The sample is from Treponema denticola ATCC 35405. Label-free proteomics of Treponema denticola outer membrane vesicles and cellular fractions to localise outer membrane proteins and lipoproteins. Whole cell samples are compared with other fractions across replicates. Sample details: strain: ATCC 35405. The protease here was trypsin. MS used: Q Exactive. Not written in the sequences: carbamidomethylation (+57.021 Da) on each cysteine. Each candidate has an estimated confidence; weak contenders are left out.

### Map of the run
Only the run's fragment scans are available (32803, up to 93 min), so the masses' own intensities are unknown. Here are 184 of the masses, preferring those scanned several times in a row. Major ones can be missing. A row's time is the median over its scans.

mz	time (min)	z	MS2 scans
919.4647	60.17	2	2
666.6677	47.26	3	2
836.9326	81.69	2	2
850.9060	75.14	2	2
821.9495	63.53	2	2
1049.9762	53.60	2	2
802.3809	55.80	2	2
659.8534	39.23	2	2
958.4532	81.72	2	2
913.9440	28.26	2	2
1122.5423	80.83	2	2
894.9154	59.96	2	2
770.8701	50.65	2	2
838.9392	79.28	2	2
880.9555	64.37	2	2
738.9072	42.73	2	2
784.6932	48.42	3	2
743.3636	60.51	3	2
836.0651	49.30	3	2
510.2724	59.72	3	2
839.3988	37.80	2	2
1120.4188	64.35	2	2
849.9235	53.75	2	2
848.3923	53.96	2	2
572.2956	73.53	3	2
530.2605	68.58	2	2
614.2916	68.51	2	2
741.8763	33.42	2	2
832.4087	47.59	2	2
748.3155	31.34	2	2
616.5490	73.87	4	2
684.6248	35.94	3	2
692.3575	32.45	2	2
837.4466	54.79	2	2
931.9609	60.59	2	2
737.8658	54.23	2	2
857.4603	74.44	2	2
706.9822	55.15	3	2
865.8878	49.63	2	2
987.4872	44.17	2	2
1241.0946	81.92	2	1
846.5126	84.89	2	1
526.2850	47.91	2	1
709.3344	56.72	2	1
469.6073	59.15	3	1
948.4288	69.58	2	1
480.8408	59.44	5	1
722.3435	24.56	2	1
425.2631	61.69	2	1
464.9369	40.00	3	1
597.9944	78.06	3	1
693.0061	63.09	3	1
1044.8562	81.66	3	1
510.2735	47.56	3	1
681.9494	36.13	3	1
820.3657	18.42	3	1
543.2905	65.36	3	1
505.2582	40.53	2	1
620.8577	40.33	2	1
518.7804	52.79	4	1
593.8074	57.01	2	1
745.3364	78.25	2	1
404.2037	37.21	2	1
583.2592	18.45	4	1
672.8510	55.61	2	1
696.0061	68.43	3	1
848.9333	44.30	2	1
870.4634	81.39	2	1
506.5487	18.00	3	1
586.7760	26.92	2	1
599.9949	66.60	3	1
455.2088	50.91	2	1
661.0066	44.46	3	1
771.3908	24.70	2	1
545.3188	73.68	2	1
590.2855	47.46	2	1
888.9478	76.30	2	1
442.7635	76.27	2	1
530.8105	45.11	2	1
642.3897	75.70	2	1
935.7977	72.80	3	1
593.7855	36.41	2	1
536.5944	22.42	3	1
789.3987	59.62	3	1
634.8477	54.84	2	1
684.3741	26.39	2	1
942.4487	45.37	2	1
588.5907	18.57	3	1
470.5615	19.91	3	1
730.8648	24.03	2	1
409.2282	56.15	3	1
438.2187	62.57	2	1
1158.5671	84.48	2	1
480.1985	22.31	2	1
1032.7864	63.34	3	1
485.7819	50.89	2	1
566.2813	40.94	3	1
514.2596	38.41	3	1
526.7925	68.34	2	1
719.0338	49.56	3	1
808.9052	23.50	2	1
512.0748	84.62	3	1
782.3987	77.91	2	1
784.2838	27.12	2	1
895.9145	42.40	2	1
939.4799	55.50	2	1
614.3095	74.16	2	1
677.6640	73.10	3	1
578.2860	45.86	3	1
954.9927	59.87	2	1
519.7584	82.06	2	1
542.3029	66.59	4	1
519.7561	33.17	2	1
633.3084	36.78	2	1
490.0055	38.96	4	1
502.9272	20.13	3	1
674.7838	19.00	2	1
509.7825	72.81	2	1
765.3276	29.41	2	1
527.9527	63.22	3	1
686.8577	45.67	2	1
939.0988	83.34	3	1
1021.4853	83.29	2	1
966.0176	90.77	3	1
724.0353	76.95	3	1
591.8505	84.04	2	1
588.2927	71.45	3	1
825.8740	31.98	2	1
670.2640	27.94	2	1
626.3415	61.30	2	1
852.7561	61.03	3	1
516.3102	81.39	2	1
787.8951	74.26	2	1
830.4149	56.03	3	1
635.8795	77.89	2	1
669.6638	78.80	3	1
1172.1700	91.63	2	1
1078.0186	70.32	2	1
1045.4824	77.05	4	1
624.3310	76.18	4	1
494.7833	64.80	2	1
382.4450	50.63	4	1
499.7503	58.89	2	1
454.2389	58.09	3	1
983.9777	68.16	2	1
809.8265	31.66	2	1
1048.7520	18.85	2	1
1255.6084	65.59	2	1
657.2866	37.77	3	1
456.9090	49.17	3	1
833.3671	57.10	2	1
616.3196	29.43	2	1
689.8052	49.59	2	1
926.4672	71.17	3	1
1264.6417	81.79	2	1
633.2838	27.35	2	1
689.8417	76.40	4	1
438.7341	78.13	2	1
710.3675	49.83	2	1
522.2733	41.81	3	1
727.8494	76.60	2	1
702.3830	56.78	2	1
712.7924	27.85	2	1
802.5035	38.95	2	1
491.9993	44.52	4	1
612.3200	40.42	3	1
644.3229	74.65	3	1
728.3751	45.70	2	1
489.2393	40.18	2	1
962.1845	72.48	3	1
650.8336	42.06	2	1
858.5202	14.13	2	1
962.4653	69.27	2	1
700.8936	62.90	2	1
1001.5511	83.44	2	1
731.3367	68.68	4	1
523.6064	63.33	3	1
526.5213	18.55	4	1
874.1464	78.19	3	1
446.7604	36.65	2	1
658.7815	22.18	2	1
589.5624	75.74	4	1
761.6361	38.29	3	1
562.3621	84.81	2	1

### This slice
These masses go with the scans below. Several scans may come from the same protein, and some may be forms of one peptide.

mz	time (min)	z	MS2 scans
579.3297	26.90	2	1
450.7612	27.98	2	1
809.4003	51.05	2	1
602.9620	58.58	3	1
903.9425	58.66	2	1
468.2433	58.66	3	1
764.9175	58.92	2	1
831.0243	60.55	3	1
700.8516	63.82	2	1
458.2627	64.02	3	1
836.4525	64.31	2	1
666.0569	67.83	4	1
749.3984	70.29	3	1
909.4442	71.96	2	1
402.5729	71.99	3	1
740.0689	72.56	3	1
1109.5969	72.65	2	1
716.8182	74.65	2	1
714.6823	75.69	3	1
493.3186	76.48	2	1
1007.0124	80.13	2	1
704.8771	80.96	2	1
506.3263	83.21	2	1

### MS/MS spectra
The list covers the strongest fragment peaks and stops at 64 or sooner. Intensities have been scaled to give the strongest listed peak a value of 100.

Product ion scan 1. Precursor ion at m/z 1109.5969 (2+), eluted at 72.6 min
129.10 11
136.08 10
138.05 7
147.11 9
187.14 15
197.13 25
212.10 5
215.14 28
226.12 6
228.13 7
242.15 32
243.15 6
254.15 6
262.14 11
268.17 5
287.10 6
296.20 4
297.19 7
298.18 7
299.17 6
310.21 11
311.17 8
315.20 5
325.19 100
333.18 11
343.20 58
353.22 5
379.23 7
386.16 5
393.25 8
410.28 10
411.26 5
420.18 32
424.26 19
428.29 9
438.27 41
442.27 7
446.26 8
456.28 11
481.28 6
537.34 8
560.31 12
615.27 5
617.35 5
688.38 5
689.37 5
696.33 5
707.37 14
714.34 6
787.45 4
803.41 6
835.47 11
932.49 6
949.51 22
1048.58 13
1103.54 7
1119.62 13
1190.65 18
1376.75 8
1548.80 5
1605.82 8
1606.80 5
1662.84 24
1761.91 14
Ions assigned: 147.11 y1 +K | 262.14 y2 +D | 333.18 y3 +A | 446.26 y4 +L | 560.31 y5 +N | 707.37 y6 +F | 835.47 y7 +K | 949.51 y8 +N | 1048.58 y9 +V | 1119.62 y10 +A | 1190.65 y11 +A | 1376.75 y13 +SV | 1548.80 y15 +GD | 1605.82 y16 +G | 803.41 y16(2+) | 1662.84 y17 +G | 1761.91 y18 +V | 242.15 b3 +GAL | 343.20 b4 +T | 456.28 b5 +I | 129.10 y1-H2O | 689.37 y6-H2O | 932.49 y8-NH3 | 325.19 b4-H2O | 438.27 b5-H2O | 537.34 b6-H2O | 315.20 a4 | 428.29 a5 | 187.14 int LT-CO | 197.13 int LT-H2O | 215.14 int LT | 228.13 int NL | 243.15 int NK | 287.10 int GGGD | 299.17 int NLA
Best hit: GALTIVGGGDSVAAVNKFNLADK via the M+1 peak - confident, 99%
From: Phosphoglycerate kinase (pgk, P62421)

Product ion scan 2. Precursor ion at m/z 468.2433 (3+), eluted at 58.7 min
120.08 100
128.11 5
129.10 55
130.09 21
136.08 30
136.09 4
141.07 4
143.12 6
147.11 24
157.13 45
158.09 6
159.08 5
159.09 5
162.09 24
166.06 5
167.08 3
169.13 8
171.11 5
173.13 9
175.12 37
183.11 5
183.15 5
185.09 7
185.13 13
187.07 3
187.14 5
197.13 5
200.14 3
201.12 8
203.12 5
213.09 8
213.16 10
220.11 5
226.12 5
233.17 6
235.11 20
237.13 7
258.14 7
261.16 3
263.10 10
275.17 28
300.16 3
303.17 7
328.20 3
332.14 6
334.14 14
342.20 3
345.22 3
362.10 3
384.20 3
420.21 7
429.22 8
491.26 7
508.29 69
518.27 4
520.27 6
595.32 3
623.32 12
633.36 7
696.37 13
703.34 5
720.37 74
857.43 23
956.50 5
Ions assigned: 175.12 y1 +R | 345.22 y3 +GI | 508.29 y4 +Y | 623.32 y5 +D | 720.37 y6 +P | 857.43 y7 +H | 429.22 y7(2+) | 956.50 y8 +V | 185.13 b2 +LA | 300.16 b3 +D | 158.09 y1-NH3 | 328.20 y3-NH3 | 491.26 y4-NH3 | 703.34 y6-NH3 | 420.21 y7-H2O(2+) | 157.13 a2 | 143.12 int GI-CO | 159.08 int AD-CO | 171.11 int GI | 185.09 int PD-CO | 187.07 int AD | 213.09 int PD | 235.11 int DF-CO | 237.13 int VH | 263.10 int DF | 334.14 int ADF | 384.20 int FVH | 120.08 F immonium | 136.08 Y immonium
Best hit: LADFVHPDYGIR - confident, 99%
From: Lipoprotein (TDE_0700, Q73PU6)

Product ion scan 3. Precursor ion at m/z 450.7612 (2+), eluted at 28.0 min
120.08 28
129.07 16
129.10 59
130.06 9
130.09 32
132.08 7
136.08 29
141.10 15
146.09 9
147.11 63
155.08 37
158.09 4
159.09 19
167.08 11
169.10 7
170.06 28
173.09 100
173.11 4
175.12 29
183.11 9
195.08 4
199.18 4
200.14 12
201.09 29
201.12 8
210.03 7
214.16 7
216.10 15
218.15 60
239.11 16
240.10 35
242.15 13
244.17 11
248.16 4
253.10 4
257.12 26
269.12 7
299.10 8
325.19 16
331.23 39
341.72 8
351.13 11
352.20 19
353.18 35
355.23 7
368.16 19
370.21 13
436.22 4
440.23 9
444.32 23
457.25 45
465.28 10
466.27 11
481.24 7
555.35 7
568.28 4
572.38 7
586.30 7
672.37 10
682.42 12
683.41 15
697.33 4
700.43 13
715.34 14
Ions assigned: 147.11 y1 +K | 218.15 y2 +A | 331.23 y3 +L | 444.32 y4 +I | 572.38 y5 +Q | 700.43 y6 +Q | 201.09 b2 +AE | 129.10 y1-H2O | 130.09 y1-NH3 | 200.14 y2-H2O | 201.12 y2-NH3 | 555.35 y5-NH3 | 683.41 y6-NH3 | 173.09 a2 | 355.23 int QIL | 370.21 int QQI
Best hit: AEQQILAK - confident, 99%
From: Phosphoglycerate kinase (pgk, P62421)

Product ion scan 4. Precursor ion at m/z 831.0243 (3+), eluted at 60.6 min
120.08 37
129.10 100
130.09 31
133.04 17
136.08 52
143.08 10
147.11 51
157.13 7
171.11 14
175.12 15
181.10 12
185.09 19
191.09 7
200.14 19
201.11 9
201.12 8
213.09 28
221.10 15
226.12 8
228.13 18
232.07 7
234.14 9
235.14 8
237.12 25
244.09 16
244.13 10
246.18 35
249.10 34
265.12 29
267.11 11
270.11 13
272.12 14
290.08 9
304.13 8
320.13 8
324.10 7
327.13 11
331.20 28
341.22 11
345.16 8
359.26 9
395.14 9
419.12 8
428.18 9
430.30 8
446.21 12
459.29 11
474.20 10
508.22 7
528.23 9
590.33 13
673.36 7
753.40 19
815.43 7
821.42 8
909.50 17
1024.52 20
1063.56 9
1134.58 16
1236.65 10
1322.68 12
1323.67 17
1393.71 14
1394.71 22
Ions assigned: 147.11 y1 +K | 246.18 y2 +V | 359.26 y3 +I | 430.30 y4 +A | 590.33 y5 +C | 753.40 y6 +Y | 909.50 y8 +GV | 1024.52 y9 +D | 129.10 y1-H2O | 130.09 y1-NH3 | 201.11 a2 | 270.11 int PDG | 272.12 int DGV | 327.13 int PDGG | 345.16 int CAI | 395.14 int YCA | 419.12 int CEE | 474.20 int PDGGF | 508.22 int YCAI | 120.08 F immonium | 133.04 C(cam) immonium | 136.08 Y immonium
Best hit: MPDGGFCEESNDKDGVYCAIVK - probable, 90%
From: Lipoprotein (TDE_0700, Q73PU6)

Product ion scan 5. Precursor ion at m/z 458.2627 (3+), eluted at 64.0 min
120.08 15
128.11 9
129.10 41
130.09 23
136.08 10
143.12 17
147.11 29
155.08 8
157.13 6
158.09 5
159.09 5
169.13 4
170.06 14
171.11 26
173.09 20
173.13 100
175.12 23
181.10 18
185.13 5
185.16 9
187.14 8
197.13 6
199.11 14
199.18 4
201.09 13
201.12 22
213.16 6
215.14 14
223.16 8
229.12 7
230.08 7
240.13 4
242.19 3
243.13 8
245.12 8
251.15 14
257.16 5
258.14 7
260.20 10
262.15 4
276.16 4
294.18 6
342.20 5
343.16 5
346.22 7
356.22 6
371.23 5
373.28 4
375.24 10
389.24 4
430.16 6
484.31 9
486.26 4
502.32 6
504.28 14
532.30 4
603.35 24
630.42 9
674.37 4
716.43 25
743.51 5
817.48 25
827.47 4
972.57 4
Ions assigned: 147.11 y1 +K | 260.20 y2 +L | 373.28 y3 +L | 187.14 y3(2+) | 502.32 y4 +E | 630.42 y5 +K | 743.51 y6 +I | 972.57 y8 +ND | 201.12 b2 +SL | 129.10 y1-H2O | 130.09 y1-NH3 | 242.19 y2-H2O | 484.31 y4-H2O | 173.13 a2 | 343.16 int NDI | 356.22 int ELL | 371.23 int IKE | 430.16 int AEND | 486.26 int DIKE
Best hit: SLAENDIKELLK - confident, 99%
From: Serine aminopeptidase S33 domain-containing protein (TDE_0371, Q73QS2)

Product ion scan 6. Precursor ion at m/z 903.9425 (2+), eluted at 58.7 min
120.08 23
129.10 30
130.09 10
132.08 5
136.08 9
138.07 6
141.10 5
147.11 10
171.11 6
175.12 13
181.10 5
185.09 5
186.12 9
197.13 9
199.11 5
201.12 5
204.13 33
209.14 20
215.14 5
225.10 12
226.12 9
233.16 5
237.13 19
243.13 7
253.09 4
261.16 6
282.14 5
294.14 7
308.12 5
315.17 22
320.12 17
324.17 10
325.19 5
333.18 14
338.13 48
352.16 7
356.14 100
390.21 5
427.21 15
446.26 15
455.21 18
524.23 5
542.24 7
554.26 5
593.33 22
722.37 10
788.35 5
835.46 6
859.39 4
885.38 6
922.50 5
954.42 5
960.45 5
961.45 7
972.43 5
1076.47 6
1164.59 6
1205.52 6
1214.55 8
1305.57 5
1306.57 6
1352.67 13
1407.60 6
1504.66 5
Ions assigned: 147.11 y1 +K | 204.13 y2 +G | 333.18 y3 +E | 446.26 y4 +L | 593.33 y5 +F | 722.37 y6 +E | 835.46 y7 +L | 922.50 y8 +S | 1164.59 y12 | 1352.67 y14 +ST | 356.14 b3 +MSH | 455.21 b4 +V | 542.24 b5 +S | 972.43 b11 | 1214.55 b13 +LE | 129.10 y1-H2O | 130.09 y1-NH3 | 186.12 y2-H2O | 315.17 y3-H2O | 338.13 b3-H2O | 524.23 b5-H2O | 954.42 b11-H2O | 427.21 a4 | 201.12 int SL | 209.14 int HV-CO | 215.14 int LE-CO | 225.10 int SH | 233.16 int FL-CO | 237.13 int HV | 243.13 int LE | 261.16 int FL | 324.17 int SHV | 120.08 F immonium
Best hit: MSHVSTGGGASLEFLEGK - confident, 99%
From: Phosphoglycerate kinase (pgk, P62421)

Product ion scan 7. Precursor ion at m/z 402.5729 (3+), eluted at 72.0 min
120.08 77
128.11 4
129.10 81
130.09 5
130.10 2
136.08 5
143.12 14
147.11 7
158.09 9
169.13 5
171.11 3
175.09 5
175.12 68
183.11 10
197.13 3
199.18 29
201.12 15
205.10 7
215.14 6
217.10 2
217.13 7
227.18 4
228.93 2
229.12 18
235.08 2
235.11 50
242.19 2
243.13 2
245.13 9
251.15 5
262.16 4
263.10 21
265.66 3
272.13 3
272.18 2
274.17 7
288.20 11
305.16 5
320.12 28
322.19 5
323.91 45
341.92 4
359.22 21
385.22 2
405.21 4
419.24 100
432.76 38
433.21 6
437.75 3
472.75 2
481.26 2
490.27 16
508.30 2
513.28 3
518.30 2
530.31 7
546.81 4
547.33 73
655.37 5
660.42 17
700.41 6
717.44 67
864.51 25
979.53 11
Ions assigned: 175.12 y1 +R | 322.19 y2 +F | 419.24 y3 +P | 547.33 y4 +K | 274.17 y4(2+) | 660.42 y5 +I | 717.44 y6 +G | 359.22 y6(2+) | 864.51 y7 +F | 432.76 y7(2+) | 979.53 y8 +D | 490.27 y8(2+) | 546.81 y9(2+) +L | 227.18 b2 +IL | 158.09 y1-NH3 | 305.16 y2-NH3 | 530.31 y4-NH3 | 265.66 y4-NH3(2+) | 700.41 y6-NH3 | 481.26 y8-H2O(2+) | 199.18 a2 | 143.12 int GI-CO | 171.11 int GI | 201.12 int LD-CO | 205.10 int FG | 217.13 int PF-CO | 229.12 int LD | 235.11 int DF-CO | 242.19 int IK | 245.13 int PF | 263.10 int DF | 320.12 int DFG | 433.21 int LDFG | 120.08 F immonium
Best hit: ILDFGIKPFR - confident, 99%
From: Bleomycin resistance protein (TDE_1774, Q73LT8)

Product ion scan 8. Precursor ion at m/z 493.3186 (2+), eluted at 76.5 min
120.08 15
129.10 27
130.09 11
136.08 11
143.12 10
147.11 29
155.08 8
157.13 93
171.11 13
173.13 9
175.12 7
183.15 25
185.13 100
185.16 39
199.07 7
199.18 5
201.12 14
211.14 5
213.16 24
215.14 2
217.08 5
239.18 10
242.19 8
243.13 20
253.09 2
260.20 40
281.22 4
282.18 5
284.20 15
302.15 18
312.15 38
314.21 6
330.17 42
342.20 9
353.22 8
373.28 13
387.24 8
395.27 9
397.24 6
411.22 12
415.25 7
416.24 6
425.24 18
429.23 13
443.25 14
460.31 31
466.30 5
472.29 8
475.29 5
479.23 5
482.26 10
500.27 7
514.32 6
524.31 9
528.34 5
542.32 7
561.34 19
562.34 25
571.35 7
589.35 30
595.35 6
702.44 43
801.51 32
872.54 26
Ions assigned: 147.11 y1 +K | 260.20 y2 +L | 373.28 y3 +L | 460.31 y4 +S | 589.35 y5 +E | 702.44 y6 +L | 801.51 y7 +V | 872.54 y8 +A | 185.13 b2 +IA | 284.20 b3 +V | 129.10 y1-H2O | 130.09 y1-NH3 | 242.19 y2-H2O | 571.35 y5-H2O | 595.35 b6-H2O | 157.13 a2 | 143.12 int AV-CO | 171.11 int AV | 173.13 int SL-CO | 185.16 int VL-CO | 199.07 int ES-H2O | 201.12 int SL | 213.16 int VL | 215.14 int LE-CO | 217.08 int ES | 243.13 int LE | 312.15 int LES-H2O | 314.21 int SLL | 330.17 int LES | 342.20 int VLE | 429.23 int VLES | 443.25 int LESL
Best hit: IAVLESLLK - confident, 99%
From: Phosphoglycerate kinase (pgk, P62421)

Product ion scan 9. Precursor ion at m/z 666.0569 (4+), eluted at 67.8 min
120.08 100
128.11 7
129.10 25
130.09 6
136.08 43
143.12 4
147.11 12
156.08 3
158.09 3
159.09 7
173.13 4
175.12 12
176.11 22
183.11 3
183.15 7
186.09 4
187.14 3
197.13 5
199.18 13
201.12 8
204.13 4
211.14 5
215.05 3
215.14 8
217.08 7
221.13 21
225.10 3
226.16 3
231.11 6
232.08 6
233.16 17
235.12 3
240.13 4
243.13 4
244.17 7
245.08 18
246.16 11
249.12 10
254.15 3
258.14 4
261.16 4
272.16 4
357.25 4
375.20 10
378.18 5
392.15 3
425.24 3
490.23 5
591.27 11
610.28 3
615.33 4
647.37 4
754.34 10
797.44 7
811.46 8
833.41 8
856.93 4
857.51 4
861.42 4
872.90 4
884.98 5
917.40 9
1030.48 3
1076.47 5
Ions assigned: 175.12 y1 +R | 246.16 y2 +A | 375.20 y3 +E | 490.23 y4 +D | 591.27 y5 +T | 754.34 y6 +Y | 917.40 y7 +Y | 1030.48 y8 +L | 872.90 y14(2+) | 1076.47 y17(2+) +EYD | 249.12 b2 +FT | 158.09 y1-NH3 | 231.11 b2-H2O | 378.18 b3-H2O | 221.13 a2 | 215.14 int IE-CO | 217.08 int TD | 225.10 int HS | 233.16 int FI-CO | 243.13 int IE | 245.08 int DE | 261.16 int FI | 120.08 F immonium | 136.08 Y immonium
Best hit: FTFIEYDNRGHSYLYYTDEAR via the M+1 peak - confident, 99%
From: Serine aminopeptidase S33 domain-containing protein (TDE_0371, Q73QS2)

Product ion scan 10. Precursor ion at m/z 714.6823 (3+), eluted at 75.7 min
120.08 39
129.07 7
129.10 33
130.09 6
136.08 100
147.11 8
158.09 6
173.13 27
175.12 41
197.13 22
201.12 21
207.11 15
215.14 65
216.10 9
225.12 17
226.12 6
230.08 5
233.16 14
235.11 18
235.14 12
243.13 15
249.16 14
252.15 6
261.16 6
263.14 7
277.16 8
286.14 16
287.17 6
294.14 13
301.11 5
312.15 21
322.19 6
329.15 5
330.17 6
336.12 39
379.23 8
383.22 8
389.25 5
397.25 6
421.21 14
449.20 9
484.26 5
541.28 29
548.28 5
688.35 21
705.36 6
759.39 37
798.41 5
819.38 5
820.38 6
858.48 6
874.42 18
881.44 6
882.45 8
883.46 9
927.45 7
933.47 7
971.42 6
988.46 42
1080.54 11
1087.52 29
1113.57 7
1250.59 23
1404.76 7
Ions assigned: 175.12 y1 +R | 383.22 y3 +AH | 484.26 y4 +T | 541.28 y5 +G | 688.35 y6 +F | 759.39 y7 +A | 874.42 y8 +D | 988.46 y9 +N | 1087.52 y10 +V | 1250.59 y11 +Y | 243.13 b2 +EL | 330.17 b3 +S | 158.09 y1-NH3 | 225.12 b2-H2O | 312.15 b3-H2O | 215.14 a2 | 173.13 int LS-CO | 201.12 int LS | 230.08 int ND | 235.14 int YV-CO | 249.16 int LY-CO | 263.14 int YV | 277.16 int LY | 286.14 int GDI | 301.11 int NDA | 329.15 int VND | 336.12 int YGD | 421.21 int SLYG | 449.20 int LYGD | 120.08 F immonium | 136.08 Y immonium
Best hit: ELSLYGDIYVNDAFGTAHR via the M+1 peak - confident, 99%
From: Phosphoglycerate kinase (pgk, P62421)

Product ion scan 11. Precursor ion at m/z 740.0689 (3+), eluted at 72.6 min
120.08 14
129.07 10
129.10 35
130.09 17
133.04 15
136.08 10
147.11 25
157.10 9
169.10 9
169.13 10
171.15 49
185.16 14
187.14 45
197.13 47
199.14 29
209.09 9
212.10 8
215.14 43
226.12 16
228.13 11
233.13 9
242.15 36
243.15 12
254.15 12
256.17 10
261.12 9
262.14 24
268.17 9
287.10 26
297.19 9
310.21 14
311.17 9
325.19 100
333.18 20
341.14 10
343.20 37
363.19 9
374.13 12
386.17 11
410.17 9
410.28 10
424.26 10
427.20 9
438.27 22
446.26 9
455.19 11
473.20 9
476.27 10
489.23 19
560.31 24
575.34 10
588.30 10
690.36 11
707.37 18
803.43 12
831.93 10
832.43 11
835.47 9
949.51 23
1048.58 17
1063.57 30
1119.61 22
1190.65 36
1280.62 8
Ions assigned: 147.11 y1 +K | 262.14 y2 +D | 333.18 y3 +A | 446.26 y4 +L | 560.31 y5 +N | 707.37 y6 +F | 835.47 y7 +K | 949.51 y8 +N | 1048.58 y9 +V | 1119.61 y10 +A | 1190.65 y11 +A | 831.93 y17(2+) | 129.07 b2 +GA | 242.15 b3 +L | 343.20 b4 +T | 129.10 y1-H2O | 130.09 y1-NH3 | 325.19 b4-H2O | 438.27 b5-H2O | 157.10 int VG | 187.14 int LT-CO | 197.13 int LT-H2O | 215.14 int LT | 228.13 int NL | 243.15 int NK | 287.10 int GGGD | 120.08 F immonium | 832.43 y17(2+) 13C
Best hit: GALTIVGGGDSVAAVNKFNLADK via the M+1 peak - confident, 99%
From: Phosphoglycerate kinase (pgk, P62421)

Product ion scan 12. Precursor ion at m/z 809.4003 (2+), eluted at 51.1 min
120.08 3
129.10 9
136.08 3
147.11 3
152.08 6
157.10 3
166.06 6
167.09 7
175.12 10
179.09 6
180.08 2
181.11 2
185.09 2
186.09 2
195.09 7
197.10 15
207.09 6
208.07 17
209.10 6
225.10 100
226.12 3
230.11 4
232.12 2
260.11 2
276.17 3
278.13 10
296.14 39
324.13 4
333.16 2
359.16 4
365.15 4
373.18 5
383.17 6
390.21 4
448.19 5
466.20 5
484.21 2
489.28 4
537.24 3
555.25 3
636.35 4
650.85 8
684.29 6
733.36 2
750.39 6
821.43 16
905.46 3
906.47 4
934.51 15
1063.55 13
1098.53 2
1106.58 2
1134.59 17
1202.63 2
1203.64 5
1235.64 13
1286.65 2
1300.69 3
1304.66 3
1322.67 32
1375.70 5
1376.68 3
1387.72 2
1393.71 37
Ions assigned: 175.12 y1 +R | 276.17 y2 +T | 390.21 y3 +N | 489.28 y4 +V | 636.35 y5 +F | 750.39 y6 +N | 821.43 y7 +A | 934.51 y8 +I | 1063.55 y9 +E | 1134.59 y10 +A | 1235.64 y11 +T | 1322.67 y12 +S | 1393.71 y13 +A | 225.10 b2 +SH | 296.14 b3 +A | 383.17 b4 +S | 484.21 b5 +T | 555.25 b6 +A | 684.29 b7 +E | 373.18 y3-NH3 | 733.36 y6-NH3 | 1304.66 y12-H2O | 1375.70 y13-H2O | 1376.68 y13-NH3 | 207.09 b2-H2O | 278.13 b3-H2O | 365.15 b4-H2O | 466.20 b5-H2O | 537.24 b6-H2O | 197.10 a2 | 181.11 int HA-CO | 186.09 int AN | 209.10 int HA | 333.16 int ANF | 120.08 F immonium
Best hit: SHASTAEIANFVNTR - confident, 99%
From: Phosphoglycerate kinase (pgk, P62421)

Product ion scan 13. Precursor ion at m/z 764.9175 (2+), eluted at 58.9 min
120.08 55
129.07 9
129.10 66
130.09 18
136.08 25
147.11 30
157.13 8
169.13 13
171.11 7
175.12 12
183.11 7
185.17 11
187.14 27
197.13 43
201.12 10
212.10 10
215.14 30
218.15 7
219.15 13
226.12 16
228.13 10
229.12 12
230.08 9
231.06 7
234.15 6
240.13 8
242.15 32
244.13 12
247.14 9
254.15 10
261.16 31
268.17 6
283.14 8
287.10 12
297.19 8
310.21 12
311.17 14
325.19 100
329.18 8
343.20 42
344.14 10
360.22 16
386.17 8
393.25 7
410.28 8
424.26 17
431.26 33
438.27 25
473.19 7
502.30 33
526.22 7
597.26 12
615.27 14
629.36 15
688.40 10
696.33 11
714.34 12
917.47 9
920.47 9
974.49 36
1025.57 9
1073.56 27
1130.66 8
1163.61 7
Ions assigned: 147.11 y1 +K | 261.16 y2 +N | 360.22 y3 +V | 431.26 y4 +A | 502.30 y5 +A | 688.40 y7 +SV | 917.47 y10 +GGD | 974.49 y11 +G | 1073.56 y12 +V | 129.07 b2 +GA | 242.15 b3 +L | 343.20 b4 +T | 129.10 y1-H2O | 130.09 y1-NH3 | 244.13 y2-NH3 | 325.19 b4-H2O | 438.27 b5-H2O | 171.11 int VA | 187.14 int LT-CO | 197.13 int LT-H2O | 215.14 int LT | 230.08 int GGD | 287.10 int GGGD | 329.18 int SVAA
Best hit: GALTIVGGGDSVAAVNK - confident, 99%
From: Phosphoglycerate kinase (pgk, P62421)

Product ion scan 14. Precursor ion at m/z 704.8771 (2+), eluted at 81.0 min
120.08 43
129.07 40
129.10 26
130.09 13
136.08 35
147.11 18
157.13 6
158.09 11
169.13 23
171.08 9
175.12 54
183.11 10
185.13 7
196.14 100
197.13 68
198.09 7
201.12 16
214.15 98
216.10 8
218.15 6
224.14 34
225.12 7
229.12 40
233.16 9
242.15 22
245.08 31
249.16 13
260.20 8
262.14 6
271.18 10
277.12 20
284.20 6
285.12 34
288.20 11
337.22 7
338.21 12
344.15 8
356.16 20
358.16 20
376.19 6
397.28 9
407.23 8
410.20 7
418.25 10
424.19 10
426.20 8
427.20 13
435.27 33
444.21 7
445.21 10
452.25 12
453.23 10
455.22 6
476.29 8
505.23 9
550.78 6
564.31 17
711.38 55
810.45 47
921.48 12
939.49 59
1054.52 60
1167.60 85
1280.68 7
Ions assigned: 175.12 y1 +R | 288.20 y2 +I | 435.27 y3 +F | 564.31 y4 +E | 711.38 y5 +F | 810.45 y6 +V | 939.49 y7 +E | 1054.52 y8 +D | 1167.60 y9 +L | 1280.68 y10 +I | 242.15 b2 +QI | 158.09 y1-NH3 | 271.18 y2-NH3 | 418.25 y3-NH3 | 921.48 y7-H2O | 224.14 b2-H2O | 225.12 b2-NH3 | 337.22 b3-H2O | 338.21 b3-NH3 | 452.25 b4-H2O | 453.23 b4-NH3 | 214.15 a2 | 201.12 int LD-CO | 229.12 int LD | 245.08 int DE | 277.12 int FE | 344.15 int DEV | 358.16 int LDE | 376.19 int EVF | 424.19 int FEF | 120.08 F immonium
Best hit: QILDEVFEFIR - confident, 99%
From: Serine aminopeptidase S33 domain-containing protein (TDE_0371, Q73QS2)

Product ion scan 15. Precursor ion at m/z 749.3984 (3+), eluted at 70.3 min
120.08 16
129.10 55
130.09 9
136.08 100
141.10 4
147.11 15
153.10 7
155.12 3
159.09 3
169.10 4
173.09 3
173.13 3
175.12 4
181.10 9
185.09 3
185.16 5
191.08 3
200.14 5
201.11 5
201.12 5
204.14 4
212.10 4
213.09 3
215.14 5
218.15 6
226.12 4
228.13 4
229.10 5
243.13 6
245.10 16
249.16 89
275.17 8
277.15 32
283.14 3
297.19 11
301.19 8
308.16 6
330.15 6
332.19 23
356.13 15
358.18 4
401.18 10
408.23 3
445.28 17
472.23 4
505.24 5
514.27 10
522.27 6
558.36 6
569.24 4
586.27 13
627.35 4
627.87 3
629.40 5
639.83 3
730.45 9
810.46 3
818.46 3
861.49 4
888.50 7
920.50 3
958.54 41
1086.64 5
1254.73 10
Ions assigned: 147.11 y1 +K | 218.15 y2 +A | 275.17 y3 +G | 332.19 y4 +G | 445.28 y5 +I | 558.36 y6 +I | 629.40 y7 +A | 730.45 y8 +T | 861.49 y9 +M | 958.54 y10 +P | 1086.64 y11 +K | 1254.73 y13 +PA | 627.87 y13(2+) | 920.50 y18(2+) | 277.15 b2 +YL | 129.10 y1-H2O | 130.09 y1-NH3 | 200.14 y2-H2O | 201.12 y2-NH3 | 888.50 y18-CH4SO(2+) | 249.16 a2 | 141.10 int PA-CO | 169.10 int PA | 173.09 int TA | 201.11 int PM-CO | 212.10 int NP | 215.14 int LE-CO | 228.13 int LN | 229.10 int PM | 243.13 int LE | 245.10 int PM[+15.9949] | 283.14 int NPA | 297.19 int PAK | 330.15 int PMT | 358.18 int PM[+15.9949]L | 401.18 int PMTA | 514.27 int PMTAI | 586.27 int PM[+15.9949]LNN | 627.35 int PMTAII | 136.08 Y immonium
Best hit: YLEPM[+15.9949]LNNPAKPMTAIIGGAK via the M+1 peak - confident, 98%
From: Phosphoglycerate kinase (pgk, P62421)

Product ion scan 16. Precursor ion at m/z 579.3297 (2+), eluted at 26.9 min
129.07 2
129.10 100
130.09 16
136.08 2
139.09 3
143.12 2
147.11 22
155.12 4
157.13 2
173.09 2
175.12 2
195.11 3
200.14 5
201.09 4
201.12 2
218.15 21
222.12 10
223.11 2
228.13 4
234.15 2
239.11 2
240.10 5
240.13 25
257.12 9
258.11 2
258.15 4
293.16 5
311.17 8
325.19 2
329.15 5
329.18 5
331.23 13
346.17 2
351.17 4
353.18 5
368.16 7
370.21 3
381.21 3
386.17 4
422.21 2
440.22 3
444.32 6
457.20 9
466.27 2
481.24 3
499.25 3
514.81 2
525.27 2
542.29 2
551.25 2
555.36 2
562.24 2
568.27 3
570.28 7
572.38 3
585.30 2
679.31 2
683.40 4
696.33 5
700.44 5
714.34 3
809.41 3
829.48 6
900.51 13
Compared with scan 3, this peptide measures about 257.14 Da heavier. The peaks in common include scan 3's y1, y2, y3, y4, y5 and y6.
Ions assigned: 147.11 y1 +K | 218.15 y2 +A | 331.23 y3 +L | 444.32 y4 +I | 572.38 y5 +Q | 700.44 y6 +Q | 829.48 y7 +E | 900.51 y8 +A | 514.81 y9(2+) +K | 258.15 b2 +EK | 329.18 b3 +A | 714.34 b6 +EQQ | 129.10 y1-H2O | 130.09 y1-NH3 | 200.14 y2-H2O | 201.12 y2-NH3 | 240.13 b2-H2O | 311.17 b3-H2O | 568.27 b5-H2O | 696.33 b6-H2O | 809.41 b7-H2O | 173.09 int AE-CO | 201.09 int AE | 240.10 int EQ-H2O | 257.12 int QQ | 258.11 int EQ | 329.15 int AEQ | 368.16 int EQQ-H2O | 370.21 int QQI | 386.17 int EQQ | 457.20 int AEQQ | 499.25 int EQQI
Best hit: EKAEQQILAK - confident, 99%
From: Phosphoglycerate kinase (pgk, P62421)

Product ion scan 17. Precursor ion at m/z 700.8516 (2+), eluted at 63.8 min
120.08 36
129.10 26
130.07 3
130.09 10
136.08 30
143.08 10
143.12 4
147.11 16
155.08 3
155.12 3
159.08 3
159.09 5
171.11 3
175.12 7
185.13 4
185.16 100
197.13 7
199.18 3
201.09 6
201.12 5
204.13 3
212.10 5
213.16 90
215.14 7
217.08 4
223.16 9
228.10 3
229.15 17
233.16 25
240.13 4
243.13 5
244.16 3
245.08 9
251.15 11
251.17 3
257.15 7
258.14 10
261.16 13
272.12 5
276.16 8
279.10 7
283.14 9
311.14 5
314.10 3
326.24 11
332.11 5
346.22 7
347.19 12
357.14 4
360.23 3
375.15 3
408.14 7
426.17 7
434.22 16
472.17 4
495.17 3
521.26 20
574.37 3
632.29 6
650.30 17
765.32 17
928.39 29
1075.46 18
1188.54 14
Ions assigned: 147.11 y1 +K | 276.16 y2 +E | 347.19 y3 +A | 434.22 y4 +S | 521.26 y5 +S | 650.30 y6 +E | 765.32 y7 +D | 928.39 y8 +Y | 1075.46 y9 +F | 1188.54 y10 +L | 213.16 b2 +IV | 326.24 b3 +L | 129.10 y1-H2O | 130.09 y1-NH3 | 258.14 y2-H2O | 632.29 y6-H2O | 185.16 a2 | 159.08 int SA | 201.09 int AE | 217.08 int ES | 233.16 int LF-CO | 245.08 int DE | 261.16 int LF | 279.10 int YD | 283.14 int FY-CO | 311.14 int FY | 314.10 int DES-H2O | 332.11 int DES | 375.15 int ESSA | 408.14 int YDE | 426.17 int FYD | 495.17 int YDES | 120.08 F immonium | 136.08 Y immonium
Best hit: IVLFYDESSAEK - confident, 99%
From: Serine aminopeptidase S33 domain-containing protein (TDE_0371, Q73QS2)

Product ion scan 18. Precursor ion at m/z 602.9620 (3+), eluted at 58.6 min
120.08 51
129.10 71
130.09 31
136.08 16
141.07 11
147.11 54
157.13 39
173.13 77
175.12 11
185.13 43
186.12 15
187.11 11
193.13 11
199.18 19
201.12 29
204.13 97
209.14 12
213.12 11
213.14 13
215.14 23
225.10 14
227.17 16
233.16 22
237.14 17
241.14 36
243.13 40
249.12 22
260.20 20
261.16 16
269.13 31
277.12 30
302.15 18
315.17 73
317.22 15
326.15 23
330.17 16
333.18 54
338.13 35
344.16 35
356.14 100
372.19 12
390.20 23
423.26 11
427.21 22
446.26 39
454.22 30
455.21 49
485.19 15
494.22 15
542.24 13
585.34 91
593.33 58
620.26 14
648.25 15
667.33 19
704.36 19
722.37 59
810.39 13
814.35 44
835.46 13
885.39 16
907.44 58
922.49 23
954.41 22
Same neutral mass as scan 6, in a different charge state and at about the same time. The peaks in common include scan 6's y1, y2, y3, y4, y5, y6, y7 and y8.
Ions assigned: 147.11 y1 +K | 204.13 y2 +G | 333.18 y3 +E | 446.26 y4 +L | 593.33 y5 +F | 722.37 y6 +E | 835.46 y7 +L | 922.49 y8 +S | 356.14 b3 +MSH | 455.21 b4 +V | 542.24 b5 +S | 814.35 b9 | 885.39 b10 +A | 129.10 y1-H2O | 130.09 y1-NH3 | 186.12 y2-H2O | 187.11 y2-NH3 | 315.17 y3-H2O | 704.36 y6-H2O | 338.13 b3-H2O | 954.41 b11-H2O | 427.21 a4 | 173.13 int SL-CO | 201.12 int SL | 209.14 int HV-CO | 215.14 int LE-CO | 225.10 int SH | 233.16 int FL-CO | 237.14 int HV | 243.13 int LE | 249.12 int EF-CO | 261.16 int FL | 277.12 int EF | 330.17 int SLE | 372.19 int LEF-H2O | 390.20 int LEF | 120.08 F immonium
Best hit: MSHVSTGGGASLEFLEGK - confident, 99%
From: Phosphoglycerate kinase (pgk, P62421)

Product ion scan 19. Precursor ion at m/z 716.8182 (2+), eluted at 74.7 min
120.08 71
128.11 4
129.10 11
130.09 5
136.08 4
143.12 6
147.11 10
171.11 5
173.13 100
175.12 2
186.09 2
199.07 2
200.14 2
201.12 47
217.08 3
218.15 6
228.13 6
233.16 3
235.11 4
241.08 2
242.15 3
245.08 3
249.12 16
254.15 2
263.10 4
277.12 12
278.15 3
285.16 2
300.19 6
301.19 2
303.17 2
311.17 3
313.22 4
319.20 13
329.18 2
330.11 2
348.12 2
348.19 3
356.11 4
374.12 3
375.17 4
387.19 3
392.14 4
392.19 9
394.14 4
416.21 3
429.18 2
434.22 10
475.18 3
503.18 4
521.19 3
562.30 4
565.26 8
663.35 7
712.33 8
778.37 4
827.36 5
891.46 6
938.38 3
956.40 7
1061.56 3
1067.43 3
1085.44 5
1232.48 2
Ions assigned: 147.11 y1 +K | 218.15 y2 +A | 319.20 y3 +T | 434.22 y4 +D | 565.26 y5 +M | 712.33 y6 +F | 827.36 y7 +D | 956.40 y8 +E | 1085.44 y9 +E | 201.12 b2 +SL | 348.19 b3 +F | 129.10 y1-H2O | 130.09 y1-NH3 | 200.14 y2-H2O | 301.19 y3-H2O | 416.21 y4-H2O | 938.38 y8-H2O | 1067.43 y9-H2O | 173.13 a2 | 199.07 int DT-H2O | 217.08 int DT | 235.11 int DF-CO | 245.08 int ED | 249.12 int FE-CO | 263.10 int DF | 277.12 int FE | 330.11 int MDT-H2O | 348.12 int MDT | 392.14 int EDF | 394.14 int DFM | 521.19 int FEED | 120.08 F immonium
Best hit: SLFEEDFMDTAK - confident, 99%
From: Phosphoglycerate kinase (pgk, P62421)

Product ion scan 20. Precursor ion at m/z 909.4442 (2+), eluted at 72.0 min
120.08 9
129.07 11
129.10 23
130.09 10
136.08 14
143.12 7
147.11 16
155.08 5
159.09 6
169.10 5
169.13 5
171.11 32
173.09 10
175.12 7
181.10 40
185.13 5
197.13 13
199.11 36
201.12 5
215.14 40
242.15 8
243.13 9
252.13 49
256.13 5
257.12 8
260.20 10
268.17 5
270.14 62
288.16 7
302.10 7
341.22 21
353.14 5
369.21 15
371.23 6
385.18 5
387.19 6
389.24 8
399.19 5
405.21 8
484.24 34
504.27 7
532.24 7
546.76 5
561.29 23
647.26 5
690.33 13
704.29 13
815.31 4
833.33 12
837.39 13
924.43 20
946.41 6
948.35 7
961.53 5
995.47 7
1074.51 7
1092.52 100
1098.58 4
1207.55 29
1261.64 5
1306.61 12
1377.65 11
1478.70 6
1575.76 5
Ions assigned: 147.11 y1 +K | 260.20 y2 +I | 389.24 y3 +E | 504.27 y4 +D | 561.29 y5 +G | 690.33 y6 +E | 837.39 y7 +F | 924.43 y8 +S | 995.47 y9 +A | 1092.52 y10 +P | 546.76 y10(2+) | 1207.55 y11 +D | 1306.61 y12 +V | 1377.65 y13 +A | 1478.70 y14 +T | 1575.76 y15 +P | 243.13 b2 +EI | 129.10 y1-H2O | 130.09 y1-NH3 | 371.23 y3-H2O | 1074.51 y10-H2O | 215.14 a2 | 143.12 int AV-CO | 155.08 int TA-H2O | 169.10 int PA | 171.11 int AV | 173.09 int TA | 181.10 int PT-H2O | 199.11 int PT | 252.13 int PTA-H2O | 256.13 int PAS | 270.14 int PTA | 302.10 int EGD | 369.21 int PTAV | 387.19 int TAVD | 484.24 int PTAVD | 532.24 int PASFE | 120.08 F immonium
Best hit: EIPTAVDPASFEGDEIK - confident, 99%
From: Lipoprotein (TDE_0700, Q73PU6)

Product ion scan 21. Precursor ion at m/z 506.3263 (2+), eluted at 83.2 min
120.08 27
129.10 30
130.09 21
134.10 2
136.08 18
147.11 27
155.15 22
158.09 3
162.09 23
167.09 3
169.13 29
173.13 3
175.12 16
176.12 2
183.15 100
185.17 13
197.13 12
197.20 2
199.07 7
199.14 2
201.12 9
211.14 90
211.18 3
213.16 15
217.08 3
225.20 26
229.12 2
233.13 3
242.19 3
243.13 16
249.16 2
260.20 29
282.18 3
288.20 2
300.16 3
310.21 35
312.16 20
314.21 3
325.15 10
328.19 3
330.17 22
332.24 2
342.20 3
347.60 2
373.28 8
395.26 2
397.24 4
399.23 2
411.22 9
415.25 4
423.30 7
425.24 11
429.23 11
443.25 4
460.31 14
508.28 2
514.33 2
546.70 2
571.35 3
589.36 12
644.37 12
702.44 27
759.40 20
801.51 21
Compared with scan 8, the neutral mass is about 26.02 Da heavier. Recurring here: scan 8's y1, y2, y3, y4, y5, y6 and y7. Moved by the same mass: scan 8's b2 to 211.14, b3 to 310.21.
Ions assigned: 147.11 y1 +K | 260.20 y2 +L | 373.28 y3 +L | 460.31 y4 +S | 589.36 y5 +E | 702.44 y6 +L | 801.51 y7 +V | 211.14 b2 +[+26.0157]-IA | 310.21 b3 +V | 423.30 b4 +L | 129.10 y1-H2O | 130.09 y1-NH3 | 242.19 y2-H2O | 571.35 y5-H2O | 183.15 a2 | 173.13 int SL-CO | 185.17 int VL-CO | 199.07 int ES-H2O | 201.12 int SL | 213.16 int VL | 217.08 int ES | 243.13 int LE | 312.16 int LES-H2O | 314.21 int SLL | 330.17 int LES | 342.20 int VLE | 429.23 int VLES | 443.25 int LESL
Best hit: [+26.0157]-IAVLESLLK - probable, 85%; another sequence or form - unlikely, 15%
From: Phosphoglycerate kinase (pgk, P62421)

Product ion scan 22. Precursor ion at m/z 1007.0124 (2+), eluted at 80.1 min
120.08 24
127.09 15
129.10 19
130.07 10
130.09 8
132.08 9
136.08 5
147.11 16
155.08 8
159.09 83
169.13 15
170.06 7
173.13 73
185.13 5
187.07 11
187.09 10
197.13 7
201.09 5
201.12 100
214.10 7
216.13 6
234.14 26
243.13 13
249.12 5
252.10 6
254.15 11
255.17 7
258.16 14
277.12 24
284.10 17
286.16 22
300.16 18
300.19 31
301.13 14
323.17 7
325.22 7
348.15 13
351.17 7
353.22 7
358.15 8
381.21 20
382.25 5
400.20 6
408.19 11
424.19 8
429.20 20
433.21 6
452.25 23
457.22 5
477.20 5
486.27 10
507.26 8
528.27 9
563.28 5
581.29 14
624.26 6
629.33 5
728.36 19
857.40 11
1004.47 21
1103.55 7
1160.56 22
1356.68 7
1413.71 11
Ions assigned: 147.11 y1 +K | 234.14 y2 +S | 381.21 y3 +F | 452.25 y4 +A | 581.29 y5 +E | 728.36 y6 +F | 857.40 y7 +E | 1004.47 y8 +F | 1103.55 y9 +V | 1160.56 y10 +G | 1356.68 y12 +PV | 1413.71 y13 +G | 201.12 b2 +SI | 300.19 b3 +V | 486.27 b4 +W | 129.10 y1-H2O | 130.09 y1-NH3 | 216.13 y2-H2O | 563.28 y5-H2O | 173.13 a2 | 127.09 int GP-CO | 155.08 int GP | 169.13 int PV-CO | 197.13 int PV | 201.09 int EA | 249.12 int FE-CO | 254.15 int GPV | 258.16 int VW-CO | 277.12 int FE | 286.16 int VW | 301.13 int WN | 348.15 int FEA | 353.22 int PVGV | 358.15 int WNG | 400.20 int VWN | 424.19 int FEF | 433.21 int GVFE | 457.22 int VWNG | 477.20 int EFEA | 629.33 int PVGVFE | 120.08 F immonium | 159.09 W immonium
Best hit: SIVWNGPVGVFEFEAFSK - confident, 99%
From: Phosphoglycerate kinase (pgk, P62421)

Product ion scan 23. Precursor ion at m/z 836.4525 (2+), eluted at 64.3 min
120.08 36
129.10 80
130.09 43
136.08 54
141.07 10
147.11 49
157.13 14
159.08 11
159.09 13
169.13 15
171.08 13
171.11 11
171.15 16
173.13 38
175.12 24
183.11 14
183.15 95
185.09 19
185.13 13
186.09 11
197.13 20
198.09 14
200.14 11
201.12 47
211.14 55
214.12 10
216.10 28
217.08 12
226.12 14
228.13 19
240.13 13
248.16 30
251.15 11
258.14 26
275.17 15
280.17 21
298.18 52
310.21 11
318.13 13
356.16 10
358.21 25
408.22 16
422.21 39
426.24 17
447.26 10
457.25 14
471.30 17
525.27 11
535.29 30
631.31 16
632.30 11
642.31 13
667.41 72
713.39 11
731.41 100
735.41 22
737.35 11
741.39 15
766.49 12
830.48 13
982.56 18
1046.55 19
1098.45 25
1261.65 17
Ions assigned: 147.11 y1 +K | 275.17 y2 +Q | 422.21 y3 +M[+15.9949] | 535.29 y4 +I | 731.41 y6 +PV | 830.48 y7 +V | 1046.55 y9 +SE | 1261.65 y11 +SQ | 201.12 b2 +SL | 298.18 b3 +P | 713.39 b7 | 129.10 y1-H2O | 130.09 y1-NH3 | 258.14 y2-NH3 | 358.21 y3-CH4SO | 471.30 y4-CH4SO | 667.41 y6-CH4SO | 766.49 y7-CH4SO | 982.56 y9-CH4SO | 183.11 b2-H2O | 280.17 b3-H2O | 173.13 a2 | 310.21 int PVI | 642.31 int PLSQSE
Best hit: SLPLSQSEVPVIM[+15.9949]QK - confident, 99%
From: FAD-binding protein, putative (TDE_0728, Q73PR8)

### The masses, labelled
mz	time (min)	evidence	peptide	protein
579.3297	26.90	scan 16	EKAEQQILAK	pgk
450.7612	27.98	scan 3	AEQQILAK	pgk
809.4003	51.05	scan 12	SHASTAEIANFVNTR	pgk
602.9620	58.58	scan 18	MSHVSTGGGASLEFLEGK	pgk
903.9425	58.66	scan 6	MSHVSTGGGASLEFLEGK	pgk
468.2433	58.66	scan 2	LADFVHPDYGIR	Lipoprotein (Q73PU6)
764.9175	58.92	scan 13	GALTIVGGGDSVAAVNK	pgk
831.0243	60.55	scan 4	MPDGGFCEESNDKDGVYCAIVK	Lipoprotein (Q73PU6)
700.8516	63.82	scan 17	IVLFYDESSAEK	Serine aminopeptidase S33 domain-containing protein (Q73QS2)
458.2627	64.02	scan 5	SLAENDIKELLK	Serine aminopeptidase S33 domain-containing protein (Q73QS2)
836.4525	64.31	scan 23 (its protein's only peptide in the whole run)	SLPLSQSEVPVIM[+15.9949]QK	FAD-binding protein, putative (Q73PR8) (rests on one peptide)
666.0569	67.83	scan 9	FTFIEYDNRGHSYLYYTDEAR via the M+1 peak	Serine aminopeptidase S33 domain-containing protein (Q73QS2)
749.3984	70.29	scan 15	YLEPM[+15.9949]LNNPAKPMTAIIGGAK via the M+1 peak	pgk
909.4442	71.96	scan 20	EIPTAVDPASFEGDEIK	Lipoprotein (Q73PU6)
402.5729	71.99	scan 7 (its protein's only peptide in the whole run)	ILDFGIKPFR	Bleomycin resistance protein (Q73LT8) (rests on one peptide)
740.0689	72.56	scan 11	GALTIVGGGDSVAAVNKFNLADK via the M+1 peak	pgk
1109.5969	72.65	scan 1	GALTIVGGGDSVAAVNKFNLADK via the M+1 peak	pgk
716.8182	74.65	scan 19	SLFEEDFMDTAK	pgk
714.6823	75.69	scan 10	ELSLYGDIYVNDAFGTAHR via the M+1 peak	pgk
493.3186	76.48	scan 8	IAVLESLLK	pgk
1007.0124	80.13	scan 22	SIVWNGPVGVFEFEAFSK	pgk
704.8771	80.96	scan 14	QILDEVFEFIR	Serine aminopeptidase S33 domain-containing protein (Q73QS2)
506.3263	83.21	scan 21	[+26.0157]-IAVLESLLK	pgk

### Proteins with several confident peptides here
- Scans 1, 3, 6, 8, 10, 11, 12, 13, 15, 16, 18, 19, 21 and 22: 11 peptides of Phosphoglycerate kinase (pgk, P62421). These scans cover residues 145-188, 200-220, 225-233, 259-270, 335-352 and 368-408 of its 419 residues.
- Scans 2, 4 and 20: 3 peptides of Lipoprotein (TDE_0700, Q73PU6). These scans cover residues 212-223 and 268-306 of its 355 residues.
- Scans 5, 9, 14 and 17: 4 peptides of Serine aminopeptidase S33 domain-containing protein (TDE_0371, Q73QS2). These scans cover residues 271-291, 341-352, 368-378 and 381-392 of its 615 residues.